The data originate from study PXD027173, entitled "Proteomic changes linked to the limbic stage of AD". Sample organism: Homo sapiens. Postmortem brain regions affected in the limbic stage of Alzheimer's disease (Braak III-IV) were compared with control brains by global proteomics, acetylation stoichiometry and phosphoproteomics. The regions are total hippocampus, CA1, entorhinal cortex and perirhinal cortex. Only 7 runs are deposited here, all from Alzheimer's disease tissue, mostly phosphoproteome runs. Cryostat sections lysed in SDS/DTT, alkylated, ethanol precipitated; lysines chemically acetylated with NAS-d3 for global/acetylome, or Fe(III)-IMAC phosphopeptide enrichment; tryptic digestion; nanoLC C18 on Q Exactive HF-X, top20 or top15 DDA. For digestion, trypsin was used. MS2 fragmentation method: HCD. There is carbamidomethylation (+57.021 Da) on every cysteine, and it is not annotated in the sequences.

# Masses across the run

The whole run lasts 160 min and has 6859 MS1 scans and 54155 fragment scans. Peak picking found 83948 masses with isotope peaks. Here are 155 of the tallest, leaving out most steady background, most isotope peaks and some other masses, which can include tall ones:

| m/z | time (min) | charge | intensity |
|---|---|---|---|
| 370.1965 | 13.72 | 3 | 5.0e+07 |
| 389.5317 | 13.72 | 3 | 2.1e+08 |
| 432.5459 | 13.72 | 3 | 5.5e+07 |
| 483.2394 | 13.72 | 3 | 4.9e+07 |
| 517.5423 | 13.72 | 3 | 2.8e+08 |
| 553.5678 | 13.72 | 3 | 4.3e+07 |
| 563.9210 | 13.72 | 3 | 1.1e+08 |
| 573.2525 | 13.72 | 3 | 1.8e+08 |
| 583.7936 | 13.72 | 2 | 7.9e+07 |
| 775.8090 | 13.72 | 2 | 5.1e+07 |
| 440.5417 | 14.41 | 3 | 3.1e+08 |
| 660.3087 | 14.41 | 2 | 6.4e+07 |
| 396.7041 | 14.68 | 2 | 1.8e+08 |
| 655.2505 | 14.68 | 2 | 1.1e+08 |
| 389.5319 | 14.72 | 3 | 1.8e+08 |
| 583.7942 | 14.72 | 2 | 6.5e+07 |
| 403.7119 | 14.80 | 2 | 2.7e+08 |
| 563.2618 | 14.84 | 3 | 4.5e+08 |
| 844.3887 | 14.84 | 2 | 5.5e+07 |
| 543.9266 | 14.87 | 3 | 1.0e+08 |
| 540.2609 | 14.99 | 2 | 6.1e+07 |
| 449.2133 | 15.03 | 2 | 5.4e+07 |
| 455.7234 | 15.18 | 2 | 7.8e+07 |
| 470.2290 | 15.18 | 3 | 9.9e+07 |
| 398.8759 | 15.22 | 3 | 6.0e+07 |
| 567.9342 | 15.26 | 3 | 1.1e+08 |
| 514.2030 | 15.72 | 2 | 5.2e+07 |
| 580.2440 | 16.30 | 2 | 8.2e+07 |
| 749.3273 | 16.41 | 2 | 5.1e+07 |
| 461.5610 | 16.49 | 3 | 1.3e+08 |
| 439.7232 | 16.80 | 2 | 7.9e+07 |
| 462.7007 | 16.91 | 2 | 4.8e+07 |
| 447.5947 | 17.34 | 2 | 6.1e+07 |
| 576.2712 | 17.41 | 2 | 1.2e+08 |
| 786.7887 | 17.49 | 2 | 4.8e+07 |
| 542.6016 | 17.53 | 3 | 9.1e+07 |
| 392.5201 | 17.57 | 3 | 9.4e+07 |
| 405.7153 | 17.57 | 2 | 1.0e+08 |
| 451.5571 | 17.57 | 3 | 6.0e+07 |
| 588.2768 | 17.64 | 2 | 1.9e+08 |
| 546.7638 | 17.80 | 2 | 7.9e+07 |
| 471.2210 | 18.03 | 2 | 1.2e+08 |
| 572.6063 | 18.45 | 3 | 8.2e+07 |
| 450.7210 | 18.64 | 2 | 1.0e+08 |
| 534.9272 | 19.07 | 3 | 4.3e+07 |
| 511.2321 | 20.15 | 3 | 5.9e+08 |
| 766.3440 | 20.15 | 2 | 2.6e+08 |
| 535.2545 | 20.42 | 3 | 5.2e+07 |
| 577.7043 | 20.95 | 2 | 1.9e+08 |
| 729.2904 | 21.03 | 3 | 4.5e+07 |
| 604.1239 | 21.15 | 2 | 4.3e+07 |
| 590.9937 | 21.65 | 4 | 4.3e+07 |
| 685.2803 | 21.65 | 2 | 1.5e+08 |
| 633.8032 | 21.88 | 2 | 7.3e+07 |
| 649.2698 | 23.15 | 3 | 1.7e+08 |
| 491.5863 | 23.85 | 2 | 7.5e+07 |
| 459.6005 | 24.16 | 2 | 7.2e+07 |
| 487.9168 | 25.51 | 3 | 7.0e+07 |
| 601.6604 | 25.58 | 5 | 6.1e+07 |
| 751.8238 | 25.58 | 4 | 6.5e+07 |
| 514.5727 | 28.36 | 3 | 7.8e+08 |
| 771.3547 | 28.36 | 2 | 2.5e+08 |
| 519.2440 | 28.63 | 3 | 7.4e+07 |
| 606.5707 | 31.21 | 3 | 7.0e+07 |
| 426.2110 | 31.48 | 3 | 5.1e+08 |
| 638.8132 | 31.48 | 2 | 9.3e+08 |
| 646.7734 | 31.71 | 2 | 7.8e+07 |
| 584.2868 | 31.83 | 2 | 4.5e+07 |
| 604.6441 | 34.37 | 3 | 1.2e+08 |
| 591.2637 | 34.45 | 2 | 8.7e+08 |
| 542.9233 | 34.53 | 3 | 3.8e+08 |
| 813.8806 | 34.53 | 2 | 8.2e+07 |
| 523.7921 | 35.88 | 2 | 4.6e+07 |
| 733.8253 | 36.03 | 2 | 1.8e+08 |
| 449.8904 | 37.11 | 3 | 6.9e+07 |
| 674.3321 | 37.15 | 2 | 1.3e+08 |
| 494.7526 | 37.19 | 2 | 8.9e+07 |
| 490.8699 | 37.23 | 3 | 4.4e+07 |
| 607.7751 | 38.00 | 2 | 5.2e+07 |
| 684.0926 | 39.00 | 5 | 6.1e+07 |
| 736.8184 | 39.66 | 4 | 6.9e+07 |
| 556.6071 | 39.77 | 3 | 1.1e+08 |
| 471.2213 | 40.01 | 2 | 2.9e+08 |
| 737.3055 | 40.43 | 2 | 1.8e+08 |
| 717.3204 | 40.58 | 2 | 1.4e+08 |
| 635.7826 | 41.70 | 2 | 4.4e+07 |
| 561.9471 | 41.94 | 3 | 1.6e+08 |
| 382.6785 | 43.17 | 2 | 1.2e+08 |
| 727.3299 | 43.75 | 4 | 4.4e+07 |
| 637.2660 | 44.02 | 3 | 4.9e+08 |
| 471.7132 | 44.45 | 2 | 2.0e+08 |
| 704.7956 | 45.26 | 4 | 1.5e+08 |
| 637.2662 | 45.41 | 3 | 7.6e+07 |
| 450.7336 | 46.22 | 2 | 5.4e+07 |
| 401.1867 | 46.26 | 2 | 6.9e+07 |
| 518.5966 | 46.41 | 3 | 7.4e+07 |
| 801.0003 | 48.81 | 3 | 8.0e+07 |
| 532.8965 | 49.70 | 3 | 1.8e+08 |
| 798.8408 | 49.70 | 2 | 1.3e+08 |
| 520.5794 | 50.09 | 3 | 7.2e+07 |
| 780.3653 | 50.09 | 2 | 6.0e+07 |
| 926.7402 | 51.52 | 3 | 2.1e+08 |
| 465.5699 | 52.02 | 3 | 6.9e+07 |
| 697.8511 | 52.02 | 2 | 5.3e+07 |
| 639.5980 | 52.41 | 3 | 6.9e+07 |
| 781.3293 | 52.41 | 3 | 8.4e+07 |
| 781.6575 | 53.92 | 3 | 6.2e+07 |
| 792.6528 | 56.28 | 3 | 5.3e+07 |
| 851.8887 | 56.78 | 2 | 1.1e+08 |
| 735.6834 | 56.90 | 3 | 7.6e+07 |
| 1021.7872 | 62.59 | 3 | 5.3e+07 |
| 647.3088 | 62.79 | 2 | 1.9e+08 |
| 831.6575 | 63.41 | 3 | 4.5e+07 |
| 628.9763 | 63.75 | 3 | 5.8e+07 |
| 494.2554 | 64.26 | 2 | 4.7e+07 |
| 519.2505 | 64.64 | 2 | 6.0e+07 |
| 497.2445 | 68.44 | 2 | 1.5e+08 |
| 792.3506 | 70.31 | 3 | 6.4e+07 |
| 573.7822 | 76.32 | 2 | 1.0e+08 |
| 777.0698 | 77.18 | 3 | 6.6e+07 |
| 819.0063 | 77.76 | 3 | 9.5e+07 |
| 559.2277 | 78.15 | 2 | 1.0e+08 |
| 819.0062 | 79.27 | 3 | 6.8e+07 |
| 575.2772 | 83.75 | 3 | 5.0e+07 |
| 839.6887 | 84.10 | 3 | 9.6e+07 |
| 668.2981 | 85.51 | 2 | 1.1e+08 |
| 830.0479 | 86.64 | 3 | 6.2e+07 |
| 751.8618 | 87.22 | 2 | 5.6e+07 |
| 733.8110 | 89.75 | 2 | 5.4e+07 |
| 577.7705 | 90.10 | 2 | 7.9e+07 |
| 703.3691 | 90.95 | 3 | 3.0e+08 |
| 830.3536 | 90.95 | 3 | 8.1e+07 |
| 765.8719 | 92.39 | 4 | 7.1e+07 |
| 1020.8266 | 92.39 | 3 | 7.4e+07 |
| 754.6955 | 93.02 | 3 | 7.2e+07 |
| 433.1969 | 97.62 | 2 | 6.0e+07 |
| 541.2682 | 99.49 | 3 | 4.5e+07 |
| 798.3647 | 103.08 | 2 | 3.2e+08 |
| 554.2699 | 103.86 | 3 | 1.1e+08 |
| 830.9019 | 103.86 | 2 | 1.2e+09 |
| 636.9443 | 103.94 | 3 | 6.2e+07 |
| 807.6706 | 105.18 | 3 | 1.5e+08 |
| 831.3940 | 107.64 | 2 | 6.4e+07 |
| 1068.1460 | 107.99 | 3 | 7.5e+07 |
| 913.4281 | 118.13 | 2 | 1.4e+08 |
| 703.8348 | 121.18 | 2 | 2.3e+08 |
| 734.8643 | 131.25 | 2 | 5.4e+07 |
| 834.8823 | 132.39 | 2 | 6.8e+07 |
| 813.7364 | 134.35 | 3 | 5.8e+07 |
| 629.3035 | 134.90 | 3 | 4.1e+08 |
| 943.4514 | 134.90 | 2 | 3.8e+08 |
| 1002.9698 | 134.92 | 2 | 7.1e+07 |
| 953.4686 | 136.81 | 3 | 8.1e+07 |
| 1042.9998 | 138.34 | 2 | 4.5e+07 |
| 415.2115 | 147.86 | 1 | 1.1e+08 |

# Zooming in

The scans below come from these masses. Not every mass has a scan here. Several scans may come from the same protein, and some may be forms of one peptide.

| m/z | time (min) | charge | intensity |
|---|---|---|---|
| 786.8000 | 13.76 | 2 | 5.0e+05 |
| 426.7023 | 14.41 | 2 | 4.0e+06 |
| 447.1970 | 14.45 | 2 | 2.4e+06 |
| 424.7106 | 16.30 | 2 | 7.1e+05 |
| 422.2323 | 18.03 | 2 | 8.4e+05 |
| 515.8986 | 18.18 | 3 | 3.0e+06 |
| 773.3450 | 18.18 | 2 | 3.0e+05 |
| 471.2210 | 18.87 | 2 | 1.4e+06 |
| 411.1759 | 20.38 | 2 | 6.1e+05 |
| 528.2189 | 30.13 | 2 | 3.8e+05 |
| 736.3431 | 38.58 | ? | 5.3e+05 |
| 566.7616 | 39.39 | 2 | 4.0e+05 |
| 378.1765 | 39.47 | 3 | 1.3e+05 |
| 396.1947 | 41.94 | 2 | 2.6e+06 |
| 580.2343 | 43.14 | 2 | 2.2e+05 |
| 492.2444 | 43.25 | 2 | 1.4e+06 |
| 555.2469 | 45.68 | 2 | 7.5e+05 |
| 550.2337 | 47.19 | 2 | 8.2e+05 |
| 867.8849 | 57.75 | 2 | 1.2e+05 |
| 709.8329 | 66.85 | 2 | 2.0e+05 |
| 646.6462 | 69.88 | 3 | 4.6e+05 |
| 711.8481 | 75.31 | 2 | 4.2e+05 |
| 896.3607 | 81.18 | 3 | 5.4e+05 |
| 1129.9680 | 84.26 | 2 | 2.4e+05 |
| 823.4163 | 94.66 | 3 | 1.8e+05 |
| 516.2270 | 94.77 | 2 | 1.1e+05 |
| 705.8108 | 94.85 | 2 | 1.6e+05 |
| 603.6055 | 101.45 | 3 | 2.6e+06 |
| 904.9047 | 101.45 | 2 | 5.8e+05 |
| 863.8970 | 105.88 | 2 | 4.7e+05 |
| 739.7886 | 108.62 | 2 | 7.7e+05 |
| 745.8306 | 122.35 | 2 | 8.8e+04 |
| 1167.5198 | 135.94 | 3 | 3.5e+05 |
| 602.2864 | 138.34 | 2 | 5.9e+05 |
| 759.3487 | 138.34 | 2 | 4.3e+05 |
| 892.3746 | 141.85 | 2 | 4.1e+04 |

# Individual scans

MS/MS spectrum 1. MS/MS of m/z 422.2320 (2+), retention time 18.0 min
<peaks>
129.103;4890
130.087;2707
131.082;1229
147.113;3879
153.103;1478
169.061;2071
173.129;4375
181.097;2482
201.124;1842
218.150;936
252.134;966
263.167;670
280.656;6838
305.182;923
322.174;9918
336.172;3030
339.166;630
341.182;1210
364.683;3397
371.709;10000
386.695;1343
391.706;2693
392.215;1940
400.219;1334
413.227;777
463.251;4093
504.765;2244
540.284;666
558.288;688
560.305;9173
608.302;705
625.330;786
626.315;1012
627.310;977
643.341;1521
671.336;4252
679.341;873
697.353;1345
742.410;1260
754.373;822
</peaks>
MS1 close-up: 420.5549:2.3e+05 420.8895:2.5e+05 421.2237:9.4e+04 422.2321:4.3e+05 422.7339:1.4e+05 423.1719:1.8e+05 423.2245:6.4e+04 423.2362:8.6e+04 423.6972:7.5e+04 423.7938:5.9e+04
Putative IDs:
#1 TVT(-h2o)PASSAK - 90%
Ion assignments: 147.11 is y1 | 218.15 is y2 | 305.18 is y3 | 392.22 is y4 | 463.25 is y5 | 560.31 is y6 | 280.66 is y6^2 | 643.34 is y7 | 322.17 is y7^2 | 742.41 is y8 | 371.71 is y8^2 | 201.12 is b2 | 626.32 is b7 | 697.35 is b8 | 129.10 is y1-H2O | 130.09 is y1-NH3 | 625.33 is y7-H2O | 608.30 is b7-H2O | 679.34 is b8-H2O | 173.13 is a2 | 413.23 is prec-H2O^2 | 153.10 is internal T(-h2o)P-CO | 181.10 is internal T(-h2o)P | 252.13 is internal T(-h2o)PA | 339.17 is internal T(-h2o)PAS

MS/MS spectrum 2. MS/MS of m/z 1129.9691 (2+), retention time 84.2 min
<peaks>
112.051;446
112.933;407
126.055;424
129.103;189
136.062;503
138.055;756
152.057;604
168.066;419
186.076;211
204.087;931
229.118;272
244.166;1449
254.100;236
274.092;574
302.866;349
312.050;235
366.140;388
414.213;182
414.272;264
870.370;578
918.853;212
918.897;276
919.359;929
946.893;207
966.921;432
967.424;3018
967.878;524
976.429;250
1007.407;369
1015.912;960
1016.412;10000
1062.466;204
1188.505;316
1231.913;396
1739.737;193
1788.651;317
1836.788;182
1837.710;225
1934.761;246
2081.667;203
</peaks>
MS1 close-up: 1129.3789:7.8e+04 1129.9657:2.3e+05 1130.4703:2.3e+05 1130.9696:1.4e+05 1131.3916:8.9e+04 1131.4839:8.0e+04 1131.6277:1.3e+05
Putative IDs:
#1 EVPPPPAEES(ph)EEEDDDGLPK - 60%
Ion assignments: 244.17 is y2 | 414.27 is y4 | 918.85 is y16^2 | 1015.91 is y18^2 | 229.12 is b2 | 129.10 is y1-H2O | 966.92 is y18-H3PO4^2 | 1007.41 is y18-NH3^2

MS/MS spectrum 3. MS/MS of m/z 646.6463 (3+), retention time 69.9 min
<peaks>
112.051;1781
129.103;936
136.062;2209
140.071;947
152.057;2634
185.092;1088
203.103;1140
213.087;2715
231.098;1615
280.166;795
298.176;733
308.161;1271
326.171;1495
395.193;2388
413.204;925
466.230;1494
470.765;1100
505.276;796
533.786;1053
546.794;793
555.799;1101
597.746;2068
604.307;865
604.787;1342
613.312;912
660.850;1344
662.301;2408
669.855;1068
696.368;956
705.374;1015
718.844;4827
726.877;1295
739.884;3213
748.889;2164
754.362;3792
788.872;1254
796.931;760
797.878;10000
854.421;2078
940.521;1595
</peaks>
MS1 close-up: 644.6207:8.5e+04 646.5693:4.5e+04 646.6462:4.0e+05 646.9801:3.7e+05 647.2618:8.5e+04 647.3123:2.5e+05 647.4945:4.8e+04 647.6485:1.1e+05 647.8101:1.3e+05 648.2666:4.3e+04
Putative IDs:
#1 ETISAIDTS(ph)PKENTPVR - 98%
Ion assignments: 940.52 is y8 | 470.77 is y8^2 | 604.79 is y10^2 | 662.30 is y11^2 | 718.84 is y12^2 | 754.36 is y13^2 | 797.88 is y14^2 | 854.42 is y15^2 | 231.10 is b2 | 505.28 is y9-H3PO4^2 | 555.80 is y10-H3PO4^2 | 613.31 is y11-H3PO4^2 | 669.86 is y12-H3PO4^2 | 705.37 is y13-H3PO4^2 | 748.89 is y14-H3PO4^2 | 788.87 is y14-H2O^2 | 213.09 is b2-H2O | 326.17 is b3-H2O | 413.20 is b4-H2O | 203.10 is a2 | 280.17 is internal TPV-H2O | 298.18 is internal TPV

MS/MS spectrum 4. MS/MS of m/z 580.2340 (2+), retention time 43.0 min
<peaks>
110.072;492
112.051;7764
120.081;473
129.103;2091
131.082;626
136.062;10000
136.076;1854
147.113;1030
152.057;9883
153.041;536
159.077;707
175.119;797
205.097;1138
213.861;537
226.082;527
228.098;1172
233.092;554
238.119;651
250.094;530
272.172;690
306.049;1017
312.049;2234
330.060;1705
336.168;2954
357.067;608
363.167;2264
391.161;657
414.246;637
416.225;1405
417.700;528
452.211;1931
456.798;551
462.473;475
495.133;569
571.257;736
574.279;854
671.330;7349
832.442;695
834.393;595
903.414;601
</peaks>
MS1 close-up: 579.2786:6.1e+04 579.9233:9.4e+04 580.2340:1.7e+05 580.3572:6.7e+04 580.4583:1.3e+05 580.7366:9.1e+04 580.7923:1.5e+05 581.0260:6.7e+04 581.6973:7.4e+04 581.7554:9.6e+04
Putative IDs:
#1 SAS(ph)YPCAAPR - 99%
Ion assignments: 175.12 is y1 | 272.17 is y2 | 414.25 is y4 | 574.28 is y5 | 671.33 is y6 | 336.17 is y6^2 | 834.39 is y7 | 417.70 is y7^2 | 159.08 is b2 | 903.41 is y8-H3PO4 | 452.21 is y8-H3PO4^2 | 228.10 is b3-H3PO4 | 391.16 is b4-H3PO4 | 131.08 is a2 | 136.08 is imm Y

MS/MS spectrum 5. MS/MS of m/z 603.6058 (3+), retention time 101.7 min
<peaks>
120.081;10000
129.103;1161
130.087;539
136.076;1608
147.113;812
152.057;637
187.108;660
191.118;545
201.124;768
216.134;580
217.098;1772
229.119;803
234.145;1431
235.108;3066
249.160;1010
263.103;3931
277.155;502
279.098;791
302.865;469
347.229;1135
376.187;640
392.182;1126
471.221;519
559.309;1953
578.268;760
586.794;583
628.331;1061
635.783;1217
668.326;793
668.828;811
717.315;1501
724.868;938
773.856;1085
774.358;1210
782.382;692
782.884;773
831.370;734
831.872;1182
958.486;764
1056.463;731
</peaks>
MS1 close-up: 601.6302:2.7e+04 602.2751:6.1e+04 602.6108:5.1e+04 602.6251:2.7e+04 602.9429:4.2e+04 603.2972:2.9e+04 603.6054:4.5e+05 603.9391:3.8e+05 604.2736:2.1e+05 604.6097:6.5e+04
Putative IDs:
#1 FDLYDVDSKS(ph)PDLSK - 90%
#2 FDLYDVDS(ph)KSPDLSK - 10%
Ion assignments (best match): 147.11 is y1 | 234.15 is y2 | 347.23 is y3 | 559.31 is y5 | 471.22 is y8^2 | 1056.46 is y9 | 578.27 is y10^2 | 635.78 is y11^2 | 717.32 is y12^2 | 773.86 is y13^2 | 831.37 is y14^2 | 263.10 is b2 | 376.19 is b3 | 129.10 is y1-H2O | 130.09 is y1-NH3 | 216.13 is y2-H2O | 628.33 is y6-H3PO4 | 958.49 is y9-H3PO4 | 586.79 is y11-H3PO4^2 | 668.33 is y12-H3PO4^2 | 724.87 is y13-H3PO4^2 | 782.38 is y14-H3PO4^2 | 235.11 is a2 | 201.12 is internal LS | 229.12 is internal DL | 249.16 is internal LY-CO | 277.16 is internal LY | 279.10 is internal YD | 392.18 is internal DLY | 120.08 is imm F | 136.08 is imm Y | 668.83 is y12-H3PO4^2+i | 774.36 is y13^2+i | 782.88 is y14-H3PO4^2+i | 831.87 is y14^2+i

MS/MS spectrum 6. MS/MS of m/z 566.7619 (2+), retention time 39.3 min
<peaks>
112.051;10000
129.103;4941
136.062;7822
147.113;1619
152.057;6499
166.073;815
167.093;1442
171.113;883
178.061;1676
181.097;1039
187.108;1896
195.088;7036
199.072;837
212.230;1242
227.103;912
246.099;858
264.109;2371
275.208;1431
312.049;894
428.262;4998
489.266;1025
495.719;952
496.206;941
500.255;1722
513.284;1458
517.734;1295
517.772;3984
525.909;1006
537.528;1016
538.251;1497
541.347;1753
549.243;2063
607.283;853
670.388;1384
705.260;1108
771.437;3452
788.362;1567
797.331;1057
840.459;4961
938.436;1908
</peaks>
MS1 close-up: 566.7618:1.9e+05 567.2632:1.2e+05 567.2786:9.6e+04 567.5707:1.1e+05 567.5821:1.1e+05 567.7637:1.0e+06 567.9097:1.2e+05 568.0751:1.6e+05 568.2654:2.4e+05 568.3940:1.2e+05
Putative IDs:
#1 GHS(ph)TEIPVGR - 99%
Ion assignments: 428.26 is y4 | 541.35 is y5 | 670.39 is y6 | 771.44 is y7 | 938.44 is y8 | 538.25 is y9^2 | 195.09 is b2 | 705.26 is b6 | 840.46 is y8-H3PO4 | 489.27 is y9-H3PO4^2 | 264.11 is b3-H3PO4 | 607.28 is b6-H3PO4 | 167.09 is a2 | 517.77 is prec-H3PO4^2

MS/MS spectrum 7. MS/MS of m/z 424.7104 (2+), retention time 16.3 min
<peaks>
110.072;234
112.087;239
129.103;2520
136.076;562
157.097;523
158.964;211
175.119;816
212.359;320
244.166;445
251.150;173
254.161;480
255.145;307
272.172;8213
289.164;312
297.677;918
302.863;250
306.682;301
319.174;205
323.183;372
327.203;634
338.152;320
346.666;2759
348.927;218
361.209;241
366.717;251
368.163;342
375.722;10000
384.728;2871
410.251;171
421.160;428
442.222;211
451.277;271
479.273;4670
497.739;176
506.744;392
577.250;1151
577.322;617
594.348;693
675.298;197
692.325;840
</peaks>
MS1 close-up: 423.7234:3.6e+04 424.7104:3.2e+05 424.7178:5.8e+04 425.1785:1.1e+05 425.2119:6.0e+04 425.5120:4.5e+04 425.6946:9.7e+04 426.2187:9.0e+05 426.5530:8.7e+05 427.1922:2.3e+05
Putative IDs:
#1 GVPRS(ph)PR - 95%
Ion assignments: 175.12 is y1 | 272.17 is y2 | 692.33 is y5 | 346.67 is y5^2 | 157.10 is b2 | 410.25 is b4 | 577.25 is b5 | 254.16 is y2-H2O | 255.15 is y2-NH3 | 421.16 is y3-H2O | 594.35 is y5-H3PO4 | 675.30 is y5-NH3 | 297.68 is y5-H3PO4^2 | 338.15 is y5-NH3^2 | 479.27 is b5-H3PO4 | 129.10 is a2 | 375.72 is prec-H3PO4^2 | 112.09 is imm R-NH3

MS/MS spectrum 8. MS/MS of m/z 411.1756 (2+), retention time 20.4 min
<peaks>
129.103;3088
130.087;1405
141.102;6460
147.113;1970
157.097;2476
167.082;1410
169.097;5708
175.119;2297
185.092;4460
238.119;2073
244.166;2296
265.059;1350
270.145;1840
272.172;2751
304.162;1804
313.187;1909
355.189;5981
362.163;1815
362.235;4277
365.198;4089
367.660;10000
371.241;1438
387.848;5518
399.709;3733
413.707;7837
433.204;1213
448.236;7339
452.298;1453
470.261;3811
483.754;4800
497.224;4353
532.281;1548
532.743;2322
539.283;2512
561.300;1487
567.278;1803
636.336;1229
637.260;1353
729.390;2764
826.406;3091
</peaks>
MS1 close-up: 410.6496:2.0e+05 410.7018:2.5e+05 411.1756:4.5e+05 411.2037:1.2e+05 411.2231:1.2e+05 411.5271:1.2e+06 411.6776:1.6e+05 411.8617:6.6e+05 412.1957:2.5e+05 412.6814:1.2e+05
Putative IDs:
#1 SPS(ph)PPEK - 99%
Ion assignments: 147.11 is y1 | 470.26 is y4 | 637.26 is y5 | 367.66 is y6^2 | 185.09 is b2 | 129.10 is y1-H2O | 130.09 is y1-NH3 | 539.28 is y5-H3PO4 | 270.15 is y5-H3PO4^2 | 636.34 is y6-H3PO4 | 167.08 is b2-H2O | 157.10 is a2

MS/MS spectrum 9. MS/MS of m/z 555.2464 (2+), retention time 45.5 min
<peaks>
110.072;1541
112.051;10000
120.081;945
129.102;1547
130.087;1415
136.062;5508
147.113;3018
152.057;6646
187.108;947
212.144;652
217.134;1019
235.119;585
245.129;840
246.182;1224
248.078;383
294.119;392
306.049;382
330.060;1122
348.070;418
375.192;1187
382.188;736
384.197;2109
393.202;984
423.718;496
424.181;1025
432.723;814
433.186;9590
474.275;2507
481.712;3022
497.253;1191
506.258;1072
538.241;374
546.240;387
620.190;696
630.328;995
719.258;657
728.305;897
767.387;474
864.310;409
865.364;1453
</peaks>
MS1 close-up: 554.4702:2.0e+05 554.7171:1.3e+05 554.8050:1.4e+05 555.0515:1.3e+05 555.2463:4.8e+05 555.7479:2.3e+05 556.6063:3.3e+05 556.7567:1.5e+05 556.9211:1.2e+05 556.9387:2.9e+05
Putative IDs:
#1 FPHSS(ph)PMVK - 60%
#2 FPHS(ph)SPMVK - 35%
Ion assignments (best match): 147.11 is y1 | 246.18 is y2 | 474.28 is y4 | 728.31 is y6 | 865.36 is y7 | 433.19 is y7^2 | 481.71 is y8^2 | 245.13 is b2 | 382.19 is b3 | 864.31 is b7 | 129.10 is y1-H2O | 130.09 is y1-NH3 | 630.33 is y6-H3PO4 | 767.39 is y7-H3PO4 | 384.20 is y7-H3PO4^2 | 424.18 is y7-H2O^2 | 432.72 is y8-H3PO4^2 | 538.24 is b5-H3PO4 | 217.13 is a2 | 506.26 is prec-H3PO4^2 | 546.24 is prec-H2O^2 | 235.12 is internal PH | 110.07 is imm H | 120.08 is imm F

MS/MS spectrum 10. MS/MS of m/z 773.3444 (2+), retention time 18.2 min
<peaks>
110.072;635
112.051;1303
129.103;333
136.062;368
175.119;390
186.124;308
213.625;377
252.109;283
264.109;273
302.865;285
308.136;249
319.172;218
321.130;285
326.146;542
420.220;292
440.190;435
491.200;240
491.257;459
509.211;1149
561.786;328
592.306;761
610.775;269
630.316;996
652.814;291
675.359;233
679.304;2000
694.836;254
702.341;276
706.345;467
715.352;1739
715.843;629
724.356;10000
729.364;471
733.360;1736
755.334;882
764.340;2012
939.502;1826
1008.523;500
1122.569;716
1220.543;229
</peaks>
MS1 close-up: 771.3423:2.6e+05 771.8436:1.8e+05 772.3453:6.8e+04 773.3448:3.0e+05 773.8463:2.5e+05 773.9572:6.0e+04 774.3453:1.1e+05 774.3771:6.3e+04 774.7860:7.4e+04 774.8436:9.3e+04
Putative IDs:
#1 STHNS(ph)PIHTATGSR - 99%
Ion assignments: 175.12 is y1 | 319.17 is y3 | 420.22 is y4 | 491.26 is y5 | 592.31 is y6 | 729.36 is y7 | 939.50 is y9 | 1220.54 is y11 | 610.78 is y11^2 | 679.30 is y12^2 | 326.15 is b3 | 440.19 is b4 | 1008.52 is y10-H3PO4 | 1122.57 is y11-H3PO4 | 561.79 is y11-H3PO4^2 | 630.32 is y12-H3PO4^2 | 308.14 is b3-H2O | 509.21 is b5-H3PO4 | 724.36 is prec-H3PO4^2 | 764.34 is prec-H2O^2 | 252.11 is internal HN | 110.07 is imm H

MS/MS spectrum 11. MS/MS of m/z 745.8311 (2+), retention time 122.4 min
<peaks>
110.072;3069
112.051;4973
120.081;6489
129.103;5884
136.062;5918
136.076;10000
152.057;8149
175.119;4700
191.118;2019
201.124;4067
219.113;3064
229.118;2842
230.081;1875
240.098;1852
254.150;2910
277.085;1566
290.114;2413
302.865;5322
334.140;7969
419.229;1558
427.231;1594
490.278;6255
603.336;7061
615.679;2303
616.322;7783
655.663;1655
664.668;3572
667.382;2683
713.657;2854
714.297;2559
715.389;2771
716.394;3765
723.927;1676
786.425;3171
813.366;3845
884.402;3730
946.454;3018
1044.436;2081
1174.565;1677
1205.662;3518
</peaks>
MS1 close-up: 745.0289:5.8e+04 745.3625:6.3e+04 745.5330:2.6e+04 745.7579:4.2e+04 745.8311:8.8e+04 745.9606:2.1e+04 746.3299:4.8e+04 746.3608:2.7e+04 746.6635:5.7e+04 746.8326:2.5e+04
Putative IDs:
#1 FADLCAVGS(ph)PFAR - 99%
Ion assignments: 175.12 is y1 | 490.28 is y4 | 714.30 is y6 | 813.37 is y7 | 884.40 is y8 | 1044.44 is y9 | 219.11 is b2 | 334.14 is b3 | 616.32 is y6-H3PO4 | 715.39 is y7-H3PO4 | 786.43 is y8-H3PO4 | 946.45 is y9-H3PO4 | 1174.57 is y11-H3PO4 | 191.12 is a2 | 120.08 is imm F

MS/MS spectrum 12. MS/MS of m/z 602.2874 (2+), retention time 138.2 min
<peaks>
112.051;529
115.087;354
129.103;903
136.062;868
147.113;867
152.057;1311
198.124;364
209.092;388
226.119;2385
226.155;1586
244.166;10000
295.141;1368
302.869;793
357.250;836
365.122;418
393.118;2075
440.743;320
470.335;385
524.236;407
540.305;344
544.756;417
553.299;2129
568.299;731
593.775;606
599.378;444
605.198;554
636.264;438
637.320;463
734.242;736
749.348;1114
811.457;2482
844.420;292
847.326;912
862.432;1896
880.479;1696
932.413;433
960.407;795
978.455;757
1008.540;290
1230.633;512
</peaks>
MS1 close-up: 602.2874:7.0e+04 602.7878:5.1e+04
Putative IDs:
#1 PQS(ph)PDELLPK - 99%
Ion assignments: 147.11 is y1 | 244.17 is y2 | 357.25 is y3 | 470.34 is y4 | 599.38 is y5 | 811.46 is y7 | 978.46 is y8 | 226.12 is b2 | 393.12 is b3 | 605.20 is b5 | 734.24 is b6 | 847.33 is b7 | 960.41 is b8 | 129.10 is y1-H2O | 226.16 is y2-H2O | 880.48 is y8-H3PO4 | 440.74 is y8-H3PO4^2 | 1008.54 is y9-H3PO4 | 544.76 is y9-H2O^2 | 209.09 is b2-NH3 | 295.14 is b3-H3PO4 | 636.26 is b6-H3PO4 | 749.35 is b7-H3PO4 | 862.43 is b8-H3PO4 | 198.12 is a2 | 365.12 is a3 | 932.41 is a8 | 553.30 is prec-H3PO4^2 | 593.78 is prec-NH3^2 | 568.30 is internal PDELL

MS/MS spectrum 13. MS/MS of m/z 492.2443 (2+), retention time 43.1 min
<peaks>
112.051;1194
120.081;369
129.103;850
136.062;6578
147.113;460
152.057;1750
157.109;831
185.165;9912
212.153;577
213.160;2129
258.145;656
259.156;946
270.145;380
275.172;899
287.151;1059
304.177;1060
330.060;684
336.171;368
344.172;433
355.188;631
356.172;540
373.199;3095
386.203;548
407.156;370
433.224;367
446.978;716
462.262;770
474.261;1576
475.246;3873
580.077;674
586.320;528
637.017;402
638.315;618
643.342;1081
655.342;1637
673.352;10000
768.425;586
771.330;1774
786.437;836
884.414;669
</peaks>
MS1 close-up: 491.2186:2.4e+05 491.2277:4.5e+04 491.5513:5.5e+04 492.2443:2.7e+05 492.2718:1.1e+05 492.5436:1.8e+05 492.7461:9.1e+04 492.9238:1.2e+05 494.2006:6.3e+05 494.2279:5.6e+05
Putative IDs:
#1 VISS(ph)IEQK - 85%
#2 VIS(ph)SIEQK - 10%
Ion assignments (best match): 147.11 is y1 | 275.17 is y2 | 259.16 is y4^2 | 771.33 is y6 | 884.41 is y7 | 213.16 is b2 | 129.10 is y1-H2O | 258.15 is y2-NH3 | 386.20 is y3-H2O | 586.32 is y5-H3PO4 | 673.35 is y6-H3PO4 | 786.44 is y7-H3PO4 | 185.17 is a2

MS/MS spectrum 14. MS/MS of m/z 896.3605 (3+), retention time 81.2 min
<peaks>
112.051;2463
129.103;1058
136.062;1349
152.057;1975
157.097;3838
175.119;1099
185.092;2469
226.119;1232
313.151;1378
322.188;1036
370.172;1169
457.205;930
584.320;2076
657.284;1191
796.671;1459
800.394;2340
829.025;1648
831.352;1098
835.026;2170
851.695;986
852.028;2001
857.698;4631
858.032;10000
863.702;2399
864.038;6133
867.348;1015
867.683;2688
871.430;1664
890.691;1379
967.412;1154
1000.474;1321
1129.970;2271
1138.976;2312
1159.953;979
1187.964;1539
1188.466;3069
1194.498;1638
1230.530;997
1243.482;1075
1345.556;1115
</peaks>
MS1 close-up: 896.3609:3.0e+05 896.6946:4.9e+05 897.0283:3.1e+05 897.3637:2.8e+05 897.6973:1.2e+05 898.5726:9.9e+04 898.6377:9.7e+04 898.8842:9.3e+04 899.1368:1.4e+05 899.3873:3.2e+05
Putative IDs:
#1 SPQGSAES(ph)TSSDKDDDEATDYVFR - 30%
#2 SPQGSAESTSS(ph)DKDDDEATDYVFR - 25%
#3 SPQGSAESTS(ph)SDKDDDEATDYVFR - 25%
#4 SPQGSAEST(ph)SSDKDDDEATDYVFR - 15%
Ion assignments (best match): 175.12 is y1 | 322.19 is y2 | 584.32 is y4 | 800.39 is y6 | 871.43 is y7 | 1000.47 is y8 | 1230.53 is y10 | 1345.56 is y11 | 1187.96 is y21^2 | 867.35 is y23^3 | 185.09 is b2 | 313.15 is b3 | 370.17 is b4 | 457.21 is b5 | 657.28 is b7 | 1138.98 is y21-H3PO4^2 | 1243.48 is y22-NH3^2 | 157.10 is a2 | 863.70 is prec-H3PO4^3 | 890.69 is prec-NH3^3 | 864.04 is prec-H3PO4^3+i | 867.68 is y23^3+i | 1188.47 is y21^2+i

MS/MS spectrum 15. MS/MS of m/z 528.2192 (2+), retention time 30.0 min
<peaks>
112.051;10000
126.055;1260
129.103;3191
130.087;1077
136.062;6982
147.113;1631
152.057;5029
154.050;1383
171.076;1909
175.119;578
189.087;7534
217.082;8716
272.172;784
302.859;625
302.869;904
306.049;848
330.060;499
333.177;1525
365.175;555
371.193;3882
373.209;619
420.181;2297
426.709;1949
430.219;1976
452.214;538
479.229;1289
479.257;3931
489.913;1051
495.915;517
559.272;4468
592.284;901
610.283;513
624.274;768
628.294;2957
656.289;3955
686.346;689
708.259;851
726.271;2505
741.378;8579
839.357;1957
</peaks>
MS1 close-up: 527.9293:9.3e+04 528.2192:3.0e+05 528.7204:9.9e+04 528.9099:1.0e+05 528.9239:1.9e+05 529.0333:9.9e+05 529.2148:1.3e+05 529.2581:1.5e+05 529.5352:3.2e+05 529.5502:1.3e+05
Putative IDs:
#1 SEIS(ph)PEGEK - 99%
Ion assignments: 147.11 is y1 | 333.18 is y3 | 559.27 is y5 | 726.27 is y6 | 839.36 is y7 | 420.18 is y7^2 | 217.08 is b2 | 129.10 is y1-H2O | 130.09 is y1-NH3 | 628.29 is y6-H3PO4 | 708.26 is y6-H2O | 741.38 is y7-H3PO4 | 371.19 is y7-H3PO4^2 | 189.09 is a2 | 479.23 is prec-H3PO4^2

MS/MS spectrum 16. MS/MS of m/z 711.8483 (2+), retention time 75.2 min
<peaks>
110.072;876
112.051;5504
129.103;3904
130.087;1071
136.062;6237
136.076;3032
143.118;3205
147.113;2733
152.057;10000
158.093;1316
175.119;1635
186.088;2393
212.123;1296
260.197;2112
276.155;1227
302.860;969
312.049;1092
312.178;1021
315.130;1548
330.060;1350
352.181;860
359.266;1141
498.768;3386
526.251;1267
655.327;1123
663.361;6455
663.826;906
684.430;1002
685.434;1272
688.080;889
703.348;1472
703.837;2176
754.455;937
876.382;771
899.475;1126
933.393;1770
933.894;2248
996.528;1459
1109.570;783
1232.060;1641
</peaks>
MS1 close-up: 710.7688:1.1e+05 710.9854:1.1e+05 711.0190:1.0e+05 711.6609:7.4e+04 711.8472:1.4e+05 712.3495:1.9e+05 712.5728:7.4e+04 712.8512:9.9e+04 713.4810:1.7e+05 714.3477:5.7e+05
Putative IDs:
#1 NAEEKS(ph)PLDVLK - 99%
Ion assignments: 147.11 is y1 | 260.20 is y2 | 359.27 is y3 | 684.43 is y6 | 186.09 is b2 | 315.13 is b3 | 129.10 is y1-H2O | 130.09 is y1-NH3 | 158.09 is a2

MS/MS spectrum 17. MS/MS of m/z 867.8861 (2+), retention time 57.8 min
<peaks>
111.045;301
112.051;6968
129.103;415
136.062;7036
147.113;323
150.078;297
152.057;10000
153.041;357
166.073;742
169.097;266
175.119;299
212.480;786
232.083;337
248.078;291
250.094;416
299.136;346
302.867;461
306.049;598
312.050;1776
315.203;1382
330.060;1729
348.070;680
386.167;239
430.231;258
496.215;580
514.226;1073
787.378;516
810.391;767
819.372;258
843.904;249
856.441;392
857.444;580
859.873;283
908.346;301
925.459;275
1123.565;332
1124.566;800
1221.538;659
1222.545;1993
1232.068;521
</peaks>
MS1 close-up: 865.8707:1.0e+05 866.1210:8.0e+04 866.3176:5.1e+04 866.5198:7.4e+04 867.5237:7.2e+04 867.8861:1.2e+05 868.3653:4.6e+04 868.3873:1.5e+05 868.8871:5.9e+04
Putative IDs:
#1 PSNSQPTS(ph)PSLEDPAK - 85%
#2 PSNSQPT(ph)SPSLEDPAK - 5%
Ion assignments (best match): 147.11 is y1 | 315.20 is y3 | 430.23 is y4 | 856.44 is y8 | 1221.54 is y11 | 299.14 is b3 | 386.17 is b4 | 514.23 is b5 | 129.10 is y1-H2O | 925.46 is y9-H3PO4 | 1123.57 is y11-H3PO4 | 496.22 is b5-H2O

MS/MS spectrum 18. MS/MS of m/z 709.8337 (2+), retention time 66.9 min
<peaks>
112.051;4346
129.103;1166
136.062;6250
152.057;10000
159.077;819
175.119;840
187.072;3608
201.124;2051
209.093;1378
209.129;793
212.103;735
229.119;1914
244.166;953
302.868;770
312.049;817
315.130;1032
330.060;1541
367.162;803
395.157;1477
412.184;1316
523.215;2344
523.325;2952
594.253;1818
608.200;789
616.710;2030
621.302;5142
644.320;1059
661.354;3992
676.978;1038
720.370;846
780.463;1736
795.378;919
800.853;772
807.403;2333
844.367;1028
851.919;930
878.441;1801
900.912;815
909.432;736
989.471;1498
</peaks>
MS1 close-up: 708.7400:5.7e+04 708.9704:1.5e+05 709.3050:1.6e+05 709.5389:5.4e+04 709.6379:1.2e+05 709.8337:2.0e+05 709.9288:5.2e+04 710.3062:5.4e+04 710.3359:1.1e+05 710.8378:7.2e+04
Putative IDs:
#1 EPGEQASVPLS(ph)PK - 90%
Ion assignments: 244.17 is y2 | 621.30 is y5 | 720.37 is y6 | 807.40 is y7 | 878.44 is y8 | 129.10 is y1-H2O | 523.33 is y5-H3PO4 | 780.46 is y8-H3PO4 | 989.47 is y9-NH3 | 209.09 is b2-H2O | 395.16 is b4-H2O | 523.22 is b5-H2O | 594.25 is b6-H2O | 315.13 is internal GEQ | 412.18 is internal PGEQ

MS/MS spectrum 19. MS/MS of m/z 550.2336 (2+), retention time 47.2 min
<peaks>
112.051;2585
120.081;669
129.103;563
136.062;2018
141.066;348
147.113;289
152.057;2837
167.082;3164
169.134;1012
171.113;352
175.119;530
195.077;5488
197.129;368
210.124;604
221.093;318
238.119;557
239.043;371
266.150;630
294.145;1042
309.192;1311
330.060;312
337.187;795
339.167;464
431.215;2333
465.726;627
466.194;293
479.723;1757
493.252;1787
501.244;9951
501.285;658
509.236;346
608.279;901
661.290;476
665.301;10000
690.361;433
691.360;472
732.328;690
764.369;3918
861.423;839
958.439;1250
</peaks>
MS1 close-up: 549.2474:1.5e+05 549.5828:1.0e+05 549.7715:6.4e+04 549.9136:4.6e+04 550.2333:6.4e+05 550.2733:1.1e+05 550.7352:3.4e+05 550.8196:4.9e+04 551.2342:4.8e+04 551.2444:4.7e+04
Putative IDs:
#1 AS(ph)PVGDGNFR - 99%
Ion assignments: 175.12 is y1 | 493.25 is y4 | 608.28 is y5 | 665.30 is y6 | 764.37 is y7 | 861.42 is y8 | 431.22 is y8^2 | 239.04 is b2 | 465.73 is y9-H3PO4^2 | 141.07 is b2-H3PO4 | 238.12 is b3-H3PO4 | 337.19 is b4-H3PO4 | 509.24 is b6-H3PO4 | 501.24 is prec-H3PO4^2 | 169.13 is internal PV-CO | 197.13 is internal PV | 120.08 is imm F

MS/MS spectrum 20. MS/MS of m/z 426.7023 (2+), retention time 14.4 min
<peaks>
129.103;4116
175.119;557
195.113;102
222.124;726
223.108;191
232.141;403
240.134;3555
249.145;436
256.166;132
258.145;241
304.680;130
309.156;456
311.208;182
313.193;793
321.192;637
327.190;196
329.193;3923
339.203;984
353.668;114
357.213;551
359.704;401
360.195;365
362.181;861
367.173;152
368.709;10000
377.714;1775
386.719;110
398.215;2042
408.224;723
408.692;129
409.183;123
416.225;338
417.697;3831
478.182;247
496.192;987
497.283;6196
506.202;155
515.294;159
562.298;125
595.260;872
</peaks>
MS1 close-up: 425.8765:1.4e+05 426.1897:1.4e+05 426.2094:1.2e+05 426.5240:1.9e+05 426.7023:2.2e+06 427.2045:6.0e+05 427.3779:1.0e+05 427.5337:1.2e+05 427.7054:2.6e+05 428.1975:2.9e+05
Putative IDs:
#1 EKVS(ph)PGR - 99%
Ion assignments: 175.12 is y1 | 232.14 is y2 | 329.19 is y3 | 496.19 is y4 | 595.26 is y5 | 362.18 is y6^2 | 258.15 is b2 | 357.21 is b3 | 398.22 is y4-H3PO4 | 478.18 is y4-H2O | 497.28 is y5-H3PO4 | 249.15 is y5-H3PO4^2 | 313.19 is y6-H3PO4^2 | 353.67 is y6-NH3^2 | 240.13 is b2-H2O | 339.20 is b3-H2O | 506.20 is b4-H2O | 377.71 is prec-H3PO4^2 | 417.70 is prec-H2O^2

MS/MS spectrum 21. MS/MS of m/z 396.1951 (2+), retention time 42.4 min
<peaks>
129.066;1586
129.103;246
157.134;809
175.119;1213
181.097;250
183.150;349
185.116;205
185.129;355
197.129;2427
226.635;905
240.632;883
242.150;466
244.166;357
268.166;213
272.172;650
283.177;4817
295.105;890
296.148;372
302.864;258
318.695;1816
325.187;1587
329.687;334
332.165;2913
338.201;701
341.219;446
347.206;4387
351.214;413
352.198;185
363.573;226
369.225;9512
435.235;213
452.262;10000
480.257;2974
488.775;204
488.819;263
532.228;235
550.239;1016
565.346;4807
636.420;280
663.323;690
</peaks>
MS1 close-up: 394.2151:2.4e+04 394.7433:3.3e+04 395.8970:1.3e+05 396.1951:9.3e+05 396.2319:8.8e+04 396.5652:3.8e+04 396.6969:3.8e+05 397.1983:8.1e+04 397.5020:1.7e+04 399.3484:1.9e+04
Putative IDs:
#1 GAIT(ph)PPR - 99%
Ion assignments: 175.12 is y1 | 272.17 is y2 | 369.23 is y3 | 550.24 is y4 | 663.32 is y5 | 332.17 is y5^2 | 129.07 is b2 | 242.15 is b3 | 351.21 is y3-H2O | 352.20 is y3-NH3 | 452.26 is y4-H3PO4 | 532.23 is y4-H2O | 226.64 is y4-H3PO4^2 | 565.35 is y5-H3PO4 | 283.18 is y5-H3PO4^2 | 318.70 is y6-H3PO4^2 | 325.19 is b4-H3PO4 | 347.21 is prec-H3PO4^2 | 157.13 is internal AI-CO | 185.13 is internal AI | 295.11 is internal IT(ph)

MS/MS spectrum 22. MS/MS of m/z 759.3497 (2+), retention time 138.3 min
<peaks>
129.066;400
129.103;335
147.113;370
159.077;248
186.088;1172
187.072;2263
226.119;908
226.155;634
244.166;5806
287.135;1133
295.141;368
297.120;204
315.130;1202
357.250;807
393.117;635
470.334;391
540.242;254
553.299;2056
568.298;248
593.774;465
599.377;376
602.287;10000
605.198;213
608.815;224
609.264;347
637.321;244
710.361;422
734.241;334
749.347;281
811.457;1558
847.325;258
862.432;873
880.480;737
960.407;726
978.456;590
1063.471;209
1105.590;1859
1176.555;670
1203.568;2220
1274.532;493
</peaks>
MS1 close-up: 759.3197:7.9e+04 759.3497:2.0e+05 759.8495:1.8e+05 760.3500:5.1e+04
Against scan 12, this peptide measures about 314.12 Da heavier. The two peak together, so the shorter may have broken off the longer in the ion source. The peaks in common include scan 12's y1, y2, y3, y4, y5, y7 and y8. Shifted by that mass: that scan's b2 to 540.24 (b6 here), b8 to 1274.53 (b12 here).
Putative IDs:
#1 GAGEPQS(ph)PDELLPK - 99%
Ion assignments: 147.11 is y1 | 244.17 is y2 | 357.25 is y3 | 470.33 is y4 | 599.38 is y5 | 811.46 is y7 | 978.46 is y8 | 1203.57 is y10 | 602.29 is y10^2 | 129.07 is b2 | 186.09 is b3 | 315.13 is b4 | 540.24 is b6 | 1274.53 is b12 | 129.10 is y1-H2O | 226.16 is y2-H2O | 880.48 is y8-H3PO4 | 1105.59 is y10-H3PO4 | 553.30 is y10-H3PO4^2 | 593.77 is y10-NH3^2 | 297.12 is b4-H2O | 609.26 is b7-H3PO4 | 1063.47 is b11-H3PO4 | 1176.56 is b12-H3PO4 | 287.14 is a4 | 710.36 is prec-H3PO4^2 | 159.08 is internal GE-CO | 187.07 is internal GE | 226.12 is internal PQ | 393.12 is internal PQS(ph) | 568.30 is internal PDELL | 605.20 is internal PQS(ph)PD | 734.24 is internal PQS(ph)PDE

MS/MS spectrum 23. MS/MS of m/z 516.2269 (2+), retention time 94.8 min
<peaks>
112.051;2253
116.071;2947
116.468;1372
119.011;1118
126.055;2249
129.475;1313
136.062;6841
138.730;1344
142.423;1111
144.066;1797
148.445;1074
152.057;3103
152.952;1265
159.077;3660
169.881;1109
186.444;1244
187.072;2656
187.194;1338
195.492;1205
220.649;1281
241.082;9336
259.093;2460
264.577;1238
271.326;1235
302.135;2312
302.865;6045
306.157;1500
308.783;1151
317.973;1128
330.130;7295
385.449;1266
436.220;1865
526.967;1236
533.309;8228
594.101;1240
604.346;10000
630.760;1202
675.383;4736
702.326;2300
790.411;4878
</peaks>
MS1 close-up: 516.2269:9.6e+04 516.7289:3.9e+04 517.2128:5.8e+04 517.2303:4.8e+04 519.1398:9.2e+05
Putative IDs:
#1 (ac)-TDAAVS(ph)FAK - 99%
Ion assignments: 702.33 is y6 | 144.07 is b1 | 259.09 is b2 | 330.13 is b3 | 533.31 is y5-H3PO4 | 604.35 is y6-H3PO4 | 675.38 is y7-H3PO4 | 790.41 is y8-H3PO4 | 241.08 is b2-H2O | 116.07 is a1 | 302.14 is a3 | 159.08 is internal DA-CO | 187.07 is internal DA

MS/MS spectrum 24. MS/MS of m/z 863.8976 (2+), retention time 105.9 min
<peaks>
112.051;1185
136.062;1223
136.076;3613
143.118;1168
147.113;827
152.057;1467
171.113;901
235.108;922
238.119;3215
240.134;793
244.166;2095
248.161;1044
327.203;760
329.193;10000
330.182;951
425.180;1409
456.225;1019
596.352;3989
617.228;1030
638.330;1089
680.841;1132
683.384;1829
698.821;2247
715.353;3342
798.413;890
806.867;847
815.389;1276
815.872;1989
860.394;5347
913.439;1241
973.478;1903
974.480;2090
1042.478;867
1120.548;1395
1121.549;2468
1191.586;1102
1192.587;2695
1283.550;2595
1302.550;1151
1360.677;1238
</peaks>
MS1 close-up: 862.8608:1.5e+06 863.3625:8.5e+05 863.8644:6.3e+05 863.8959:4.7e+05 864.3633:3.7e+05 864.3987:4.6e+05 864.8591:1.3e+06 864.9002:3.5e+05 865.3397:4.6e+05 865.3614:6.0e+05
Putative IDs:
#1 LSS(ph)PAAFLPACNSPSK - 70%
#2 LS(ph)SPAAFLPACNSPSK - 20%
Ion assignments (best match): 147.11 is y1 | 860.39 is y8 | 973.48 is y9 | 1120.55 is y10 | 1191.59 is y11 | 974.48 is y9+i

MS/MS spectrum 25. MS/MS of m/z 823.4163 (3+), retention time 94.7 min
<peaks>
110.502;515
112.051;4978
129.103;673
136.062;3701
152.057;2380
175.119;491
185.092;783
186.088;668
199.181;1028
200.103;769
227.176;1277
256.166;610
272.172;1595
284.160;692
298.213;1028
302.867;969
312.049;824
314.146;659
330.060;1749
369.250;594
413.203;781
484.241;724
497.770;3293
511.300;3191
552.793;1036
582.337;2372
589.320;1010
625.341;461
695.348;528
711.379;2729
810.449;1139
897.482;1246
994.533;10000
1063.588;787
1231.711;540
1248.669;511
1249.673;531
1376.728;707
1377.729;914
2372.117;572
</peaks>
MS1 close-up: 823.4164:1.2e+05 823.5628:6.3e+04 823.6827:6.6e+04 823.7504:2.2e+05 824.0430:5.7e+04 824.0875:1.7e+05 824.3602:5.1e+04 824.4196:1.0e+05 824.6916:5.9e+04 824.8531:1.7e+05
Putative IDs:
#1 ILAAQGQLS(ph)AQGGAQPSVEAPAAPR - 99%
Ion assignments: 175.12 is y1 | 272.17 is y2 | 511.30 is y5 | 582.34 is y6 | 711.38 is y7 | 810.45 is y8 | 897.48 is y9 | 994.53 is y10 | 497.77 is y10^2 | 227.18 is b2 | 298.21 is b3 | 369.25 is b4 | 552.79 is y11-H2O^2 | 1063.59 is b11-H3PO4 | 1248.67 is b14-H3PO4 | 1376.73 is b15-H3PO4 | 199.18 is a2 | 185.09 is internal PS | 186.09 is internal QG | 200.10 is internal AQ | 256.17 is internal LAA | 284.16 is internal PSV | 314.15 is internal QGQ | 413.20 is internal PSVE | 484.24 is internal PSVEA | 1249.67 is b14-H3PO4+i | 1377.73 is b15-H3PO4+i

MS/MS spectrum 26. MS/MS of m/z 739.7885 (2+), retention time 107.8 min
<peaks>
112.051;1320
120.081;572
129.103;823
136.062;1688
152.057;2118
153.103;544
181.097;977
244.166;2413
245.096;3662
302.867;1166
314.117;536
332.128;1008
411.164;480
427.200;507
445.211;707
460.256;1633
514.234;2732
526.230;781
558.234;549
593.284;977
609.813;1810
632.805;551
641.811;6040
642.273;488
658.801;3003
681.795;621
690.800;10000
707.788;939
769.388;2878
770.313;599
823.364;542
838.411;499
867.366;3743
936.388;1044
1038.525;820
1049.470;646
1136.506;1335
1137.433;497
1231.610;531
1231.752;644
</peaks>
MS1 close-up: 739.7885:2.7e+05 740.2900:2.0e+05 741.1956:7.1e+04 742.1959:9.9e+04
Putative IDs: no confident match

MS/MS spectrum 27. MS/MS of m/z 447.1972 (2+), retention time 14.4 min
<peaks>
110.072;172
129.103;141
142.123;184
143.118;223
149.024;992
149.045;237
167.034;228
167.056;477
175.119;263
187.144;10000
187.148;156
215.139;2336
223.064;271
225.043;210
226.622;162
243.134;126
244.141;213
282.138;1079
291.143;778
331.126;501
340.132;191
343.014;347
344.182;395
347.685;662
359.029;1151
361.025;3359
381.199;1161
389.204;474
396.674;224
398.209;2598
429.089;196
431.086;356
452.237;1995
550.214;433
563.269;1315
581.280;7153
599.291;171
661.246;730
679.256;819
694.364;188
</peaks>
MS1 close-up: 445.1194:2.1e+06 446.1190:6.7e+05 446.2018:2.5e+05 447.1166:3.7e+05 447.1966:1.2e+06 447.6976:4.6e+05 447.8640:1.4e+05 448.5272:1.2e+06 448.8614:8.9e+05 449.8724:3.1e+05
Putative IDs:
#1 TIEAHS(ph)R - 99%
Ion assignments: 175.12 is y1 | 550.21 is y4 | 679.26 is y5 | 340.13 is y5^2 | 396.67 is y6^2 | 215.14 is b2 | 344.18 is b3 | 244.14 is y2-H3PO4 | 381.20 is y3-H3PO4 | 452.24 is y4-H3PO4 | 226.62 is y4-H3PO4^2 | 581.28 is y5-H3PO4 | 661.25 is y5-H2O | 291.14 is y5-H3PO4^2 | 331.13 is y5-H2O^2 | 694.36 is y6-H3PO4 | 347.69 is y6-H3PO4^2 | 187.14 is a2 | 398.21 is prec-H3PO4^2 | 243.13 is internal IE | 110.07 is imm H

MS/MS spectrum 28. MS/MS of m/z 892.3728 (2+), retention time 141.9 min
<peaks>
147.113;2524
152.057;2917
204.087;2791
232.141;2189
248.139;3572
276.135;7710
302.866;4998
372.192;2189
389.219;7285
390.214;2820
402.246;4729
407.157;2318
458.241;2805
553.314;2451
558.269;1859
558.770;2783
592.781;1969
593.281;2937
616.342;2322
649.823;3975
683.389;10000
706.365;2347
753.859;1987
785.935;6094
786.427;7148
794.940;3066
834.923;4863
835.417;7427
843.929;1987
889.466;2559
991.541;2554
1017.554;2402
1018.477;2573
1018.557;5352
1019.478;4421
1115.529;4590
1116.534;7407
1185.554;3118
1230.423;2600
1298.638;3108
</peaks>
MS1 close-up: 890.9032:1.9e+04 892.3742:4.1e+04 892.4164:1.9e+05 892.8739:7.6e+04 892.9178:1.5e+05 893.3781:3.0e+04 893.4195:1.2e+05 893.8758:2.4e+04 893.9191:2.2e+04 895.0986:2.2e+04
Putative IDs:
#1 (pyro)-QS(ph)PECENFLDVGLGR - 90%
Ion assignments: 232.14 is y2 | 402.25 is y4 | 616.34 is y6 | 407.16 is b4-H3PO4

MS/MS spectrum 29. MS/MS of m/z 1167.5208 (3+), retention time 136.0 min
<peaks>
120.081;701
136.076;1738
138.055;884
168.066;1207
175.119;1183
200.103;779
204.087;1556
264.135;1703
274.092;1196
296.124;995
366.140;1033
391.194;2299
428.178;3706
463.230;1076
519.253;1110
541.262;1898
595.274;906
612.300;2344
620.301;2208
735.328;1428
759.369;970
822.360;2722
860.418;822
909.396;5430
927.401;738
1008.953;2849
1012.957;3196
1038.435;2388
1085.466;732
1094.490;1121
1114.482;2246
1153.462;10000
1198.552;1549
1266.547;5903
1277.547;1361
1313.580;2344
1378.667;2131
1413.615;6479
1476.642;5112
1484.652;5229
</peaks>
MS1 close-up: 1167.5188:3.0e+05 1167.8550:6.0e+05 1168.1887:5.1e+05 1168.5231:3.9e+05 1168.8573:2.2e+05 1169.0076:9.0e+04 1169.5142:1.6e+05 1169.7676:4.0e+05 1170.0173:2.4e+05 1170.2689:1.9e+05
Putative IDs:
#1 AQPPS(ph)PPTASALDYPSENLAFIDESSDTQSER - 85%
#2 AQPPSPPT(ph)ASALDYPSENLAFIDESSDTQSER - 5%
#3 AQPPSPPTAS(ph)ALDYPSENLAFIDESSDTQSER - 5%
Ion assignments (best match): 175.12 is y1 | 391.19 is y3 | 519.25 is y4 | 620.30 is y5 | 735.33 is y6 | 822.36 is y7 | 909.40 is y8 | 1038.44 is y9 | 1153.46 is y10 | 1266.55 is y11 | 1413.62 is y12 | 1484.65 is y13 | 1012.96 is y18^2 | 1094.49 is y19^2 | 200.10 is b2 | 927.40 is b9 | 1085.47 is b11 | 1198.55 is b12 | 1313.58 is b13 | 1476.64 is b14 | 463.23 is b5-H3PO4 | 1378.67 is b14-H3PO4 | 428.18 is internal PSEN | 541.26 is internal PSENL | 612.30 is internal PSENLA | 120.08 is imm F | 136.08 is imm Y

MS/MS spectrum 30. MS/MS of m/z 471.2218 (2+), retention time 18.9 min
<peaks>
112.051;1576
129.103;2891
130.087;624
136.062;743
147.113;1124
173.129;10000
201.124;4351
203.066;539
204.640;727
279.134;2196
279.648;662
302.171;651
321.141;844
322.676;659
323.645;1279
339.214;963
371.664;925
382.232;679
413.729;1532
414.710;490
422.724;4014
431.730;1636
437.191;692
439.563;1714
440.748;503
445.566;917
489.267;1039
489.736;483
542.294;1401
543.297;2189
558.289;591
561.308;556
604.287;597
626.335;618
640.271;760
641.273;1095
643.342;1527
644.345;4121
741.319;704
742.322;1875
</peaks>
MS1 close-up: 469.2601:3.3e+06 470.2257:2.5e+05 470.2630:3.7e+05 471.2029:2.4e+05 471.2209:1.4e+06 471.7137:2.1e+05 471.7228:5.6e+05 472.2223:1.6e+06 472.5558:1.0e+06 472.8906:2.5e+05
Against scan 1, this peptide measures about 97.98 Da heavier. Shared peaks include that scan's b2 and y1. Shifted by that mass: that scan's y7 to 741.32.
Putative IDs:
#1 TVTPAS(ph)SAK - 50%
#2 TVTPASS(ph)AK - 40%
Ion assignments (best match): 147.11 is y1 | 640.27 is y6 | 741.32 is y7 | 201.12 is b2 | 302.17 is b3 | 129.10 is y1-H2O | 130.09 is y1-NH3 | 542.29 is y6-H3PO4 | 643.34 is y7-H3PO4 | 173.13 is a2

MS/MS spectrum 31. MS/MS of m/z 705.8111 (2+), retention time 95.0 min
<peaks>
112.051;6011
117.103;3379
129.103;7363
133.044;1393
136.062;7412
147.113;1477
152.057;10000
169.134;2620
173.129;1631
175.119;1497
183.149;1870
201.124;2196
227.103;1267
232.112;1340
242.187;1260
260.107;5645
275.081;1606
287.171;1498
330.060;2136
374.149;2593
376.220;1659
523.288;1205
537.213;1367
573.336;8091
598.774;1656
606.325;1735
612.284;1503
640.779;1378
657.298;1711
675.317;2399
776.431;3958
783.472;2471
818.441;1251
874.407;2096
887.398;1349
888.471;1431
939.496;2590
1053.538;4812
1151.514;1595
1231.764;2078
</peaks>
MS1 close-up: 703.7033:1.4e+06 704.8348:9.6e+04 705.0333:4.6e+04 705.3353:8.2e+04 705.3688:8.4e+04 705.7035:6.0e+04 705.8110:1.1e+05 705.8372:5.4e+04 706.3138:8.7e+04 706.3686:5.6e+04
Putative IDs:
#1 VCNYGLT(ph)FTQK - 98%
Ion assignments: 147.11 is y1 | 376.22 is y3 | 523.29 is y4 | 874.41 is y7 | 1151.51 is y9 | 260.11 is b2 | 374.15 is b3 | 537.21 is b4 | 129.10 is y1-H2O | 606.33 is y5-H3PO4 | 776.43 is y7-H3PO4 | 939.50 is y8-H3PO4 | 1053.54 is y9-H3PO4 | 232.11 is a2 | 133.04 is imm C(cam)

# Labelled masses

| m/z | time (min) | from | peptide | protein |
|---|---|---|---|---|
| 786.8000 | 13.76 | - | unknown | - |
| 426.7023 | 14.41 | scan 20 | EKVS(ph)PGR | HTT |
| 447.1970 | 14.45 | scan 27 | TIEAHS(ph)R | DPYSL2 |
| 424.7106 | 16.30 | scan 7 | GVPRS(ph)PR | KANK3 |
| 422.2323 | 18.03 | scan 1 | TVT(-h2o)PASSAK | DPYSL2 |
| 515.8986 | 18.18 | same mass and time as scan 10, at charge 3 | STHNS(ph)PIHTATGSR | C2CD5 (or a close relative) |
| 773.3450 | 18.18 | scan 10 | STHNS(ph)PIHTATGSR | C2CD5 (or a close relative) |
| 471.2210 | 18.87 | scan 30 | TVTPAS(ph)SAK (site uncertain) | DPYSL2 |
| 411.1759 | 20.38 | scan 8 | SPS(ph)PPEK | KCNK4 |
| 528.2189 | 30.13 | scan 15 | SEIS(ph)PEGEK | NEK1 |
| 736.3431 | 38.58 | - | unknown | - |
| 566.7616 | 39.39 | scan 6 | GHS(ph)TEIPVGR | CACNA1B |
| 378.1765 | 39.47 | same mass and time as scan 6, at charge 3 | GHS(ph)TEIPVGR | CACNA1B |
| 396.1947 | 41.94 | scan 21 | GAIT(ph)PPR | DGKB |
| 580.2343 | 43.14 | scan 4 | SAS(ph)YPCAAPR | ATG9A |
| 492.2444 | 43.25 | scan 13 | VISS(ph)IEQK (site uncertain) | YWHAB (or a close relative) |
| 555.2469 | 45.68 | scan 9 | FPHSS(ph)PMVK (site uncertain) | DGKB |
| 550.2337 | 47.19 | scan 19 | AS(ph)PVGDGNFR | C2CD5 (or a close relative) |
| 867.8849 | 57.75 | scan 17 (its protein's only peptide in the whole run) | PSNSQPTS(ph)PSLEDPAK (site uncertain) | CGNL1 (rests on one peptide) |
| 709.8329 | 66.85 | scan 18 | EPGEQASVPLS(ph)PK | HTT |
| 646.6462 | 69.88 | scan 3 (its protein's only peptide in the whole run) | ETISAIDTS(ph)PKENTPVR | SHISA6 (rests on one peptide) |
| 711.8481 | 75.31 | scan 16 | NAEEKS(ph)PLDVLK | CACNA1B |
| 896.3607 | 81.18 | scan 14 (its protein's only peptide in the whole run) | SPQGSAES(ph)TSSDKDDDEATDYVFR (site uncertain) | SGSM1 (rests on one peptide) |
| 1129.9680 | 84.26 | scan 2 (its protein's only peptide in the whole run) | EVPPPPAEES(ph)EEEDDDGLPK (uncertain) | ANTXR1, if the peptide is right (rests on one peptide) |
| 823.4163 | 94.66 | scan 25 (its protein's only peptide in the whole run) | ILAAQGQLS(ph)AQGGAQPSVEAPAAPR | SLC25A22 (rests on one peptide) |
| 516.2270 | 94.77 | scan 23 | (ac)-TDAAVS(ph)FAK | SLC25A5 |
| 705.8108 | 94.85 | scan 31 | VCNYGLT(ph)FTQK | VDAC3 |
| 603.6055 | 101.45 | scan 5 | FDLYDVDSKS(ph)PDLSK (site uncertain) | CPNE5 |
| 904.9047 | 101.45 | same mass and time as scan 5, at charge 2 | FDLYDVDSKS(ph)PDLSK (site uncertain) | CPNE5 |
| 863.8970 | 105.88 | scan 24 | LSS(ph)PAAFLPACNSPSK (site uncertain) | C2CD5 (or a close relative) |
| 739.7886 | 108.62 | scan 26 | unknown | - |
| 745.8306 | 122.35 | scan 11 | FADLCAVGS(ph)PFAR | CACNA1B |
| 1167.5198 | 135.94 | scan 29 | AQPPS(ph)PPTASALDYPSENLAFIDESSDTQSER (site uncertain) | KCNK4 |
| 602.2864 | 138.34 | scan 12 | PQS(ph)PDELLPK | TOMM22 |
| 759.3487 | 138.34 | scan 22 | GAGEPQS(ph)PDELLPK | TOMM22 |
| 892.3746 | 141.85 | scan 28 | (pyro)-QS(ph)PECENFLDVGLGR | AKAP13 |

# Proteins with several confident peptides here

- Scans 1, 27 and 30: 2 peptides of Dihydropyrimidinase-related protein 2 (DPYSL2, Q16555). These scans cover residues 57-63 and 512-520 of its 572 residues.
- Scans 6, 11 and 16: 3 peptides of Voltage-dependent N-type calcium channel subunit alpha-1B (CACNA1B, Q00975). These scans cover residues 406-417, 438-450 and 1958-1967 of its 2339 residues.
- Scans 8 and 29: 2 peptides of Potassium channel subfamily K member 4 (KCNK4, Q9NYG8). These scans cover residues 319-357 of its 393 residues.
- Scans 9 and 21: 2 peptides of Diacylglycerol kinase beta (DGKB, Q9Y6T7). These scans cover residues 91-99 and 114-120 of its 804 residues.
- Scans 10, 19 and 24: 3 peptides of Isoform 2 of C2 domain-containing protein 5 (C2CD5, Q86YS7-2). These scans cover residues 248-263, 280-293 and 893-902 of its 1042 residues. Each could also come from a close relative.
- Scans 12 and 22: 2 peptides of Mitochondrial import receptor subunit TOM22 homolog (TOMM22, Q9NS69). These scans cover residues 9-22 of its 142 residues.
- Scans 18 and 20: 2 peptides of Huntingtin (HTT, P42858). These scans cover residues 1189-1201 and 2931-2937 of its 3142 residues.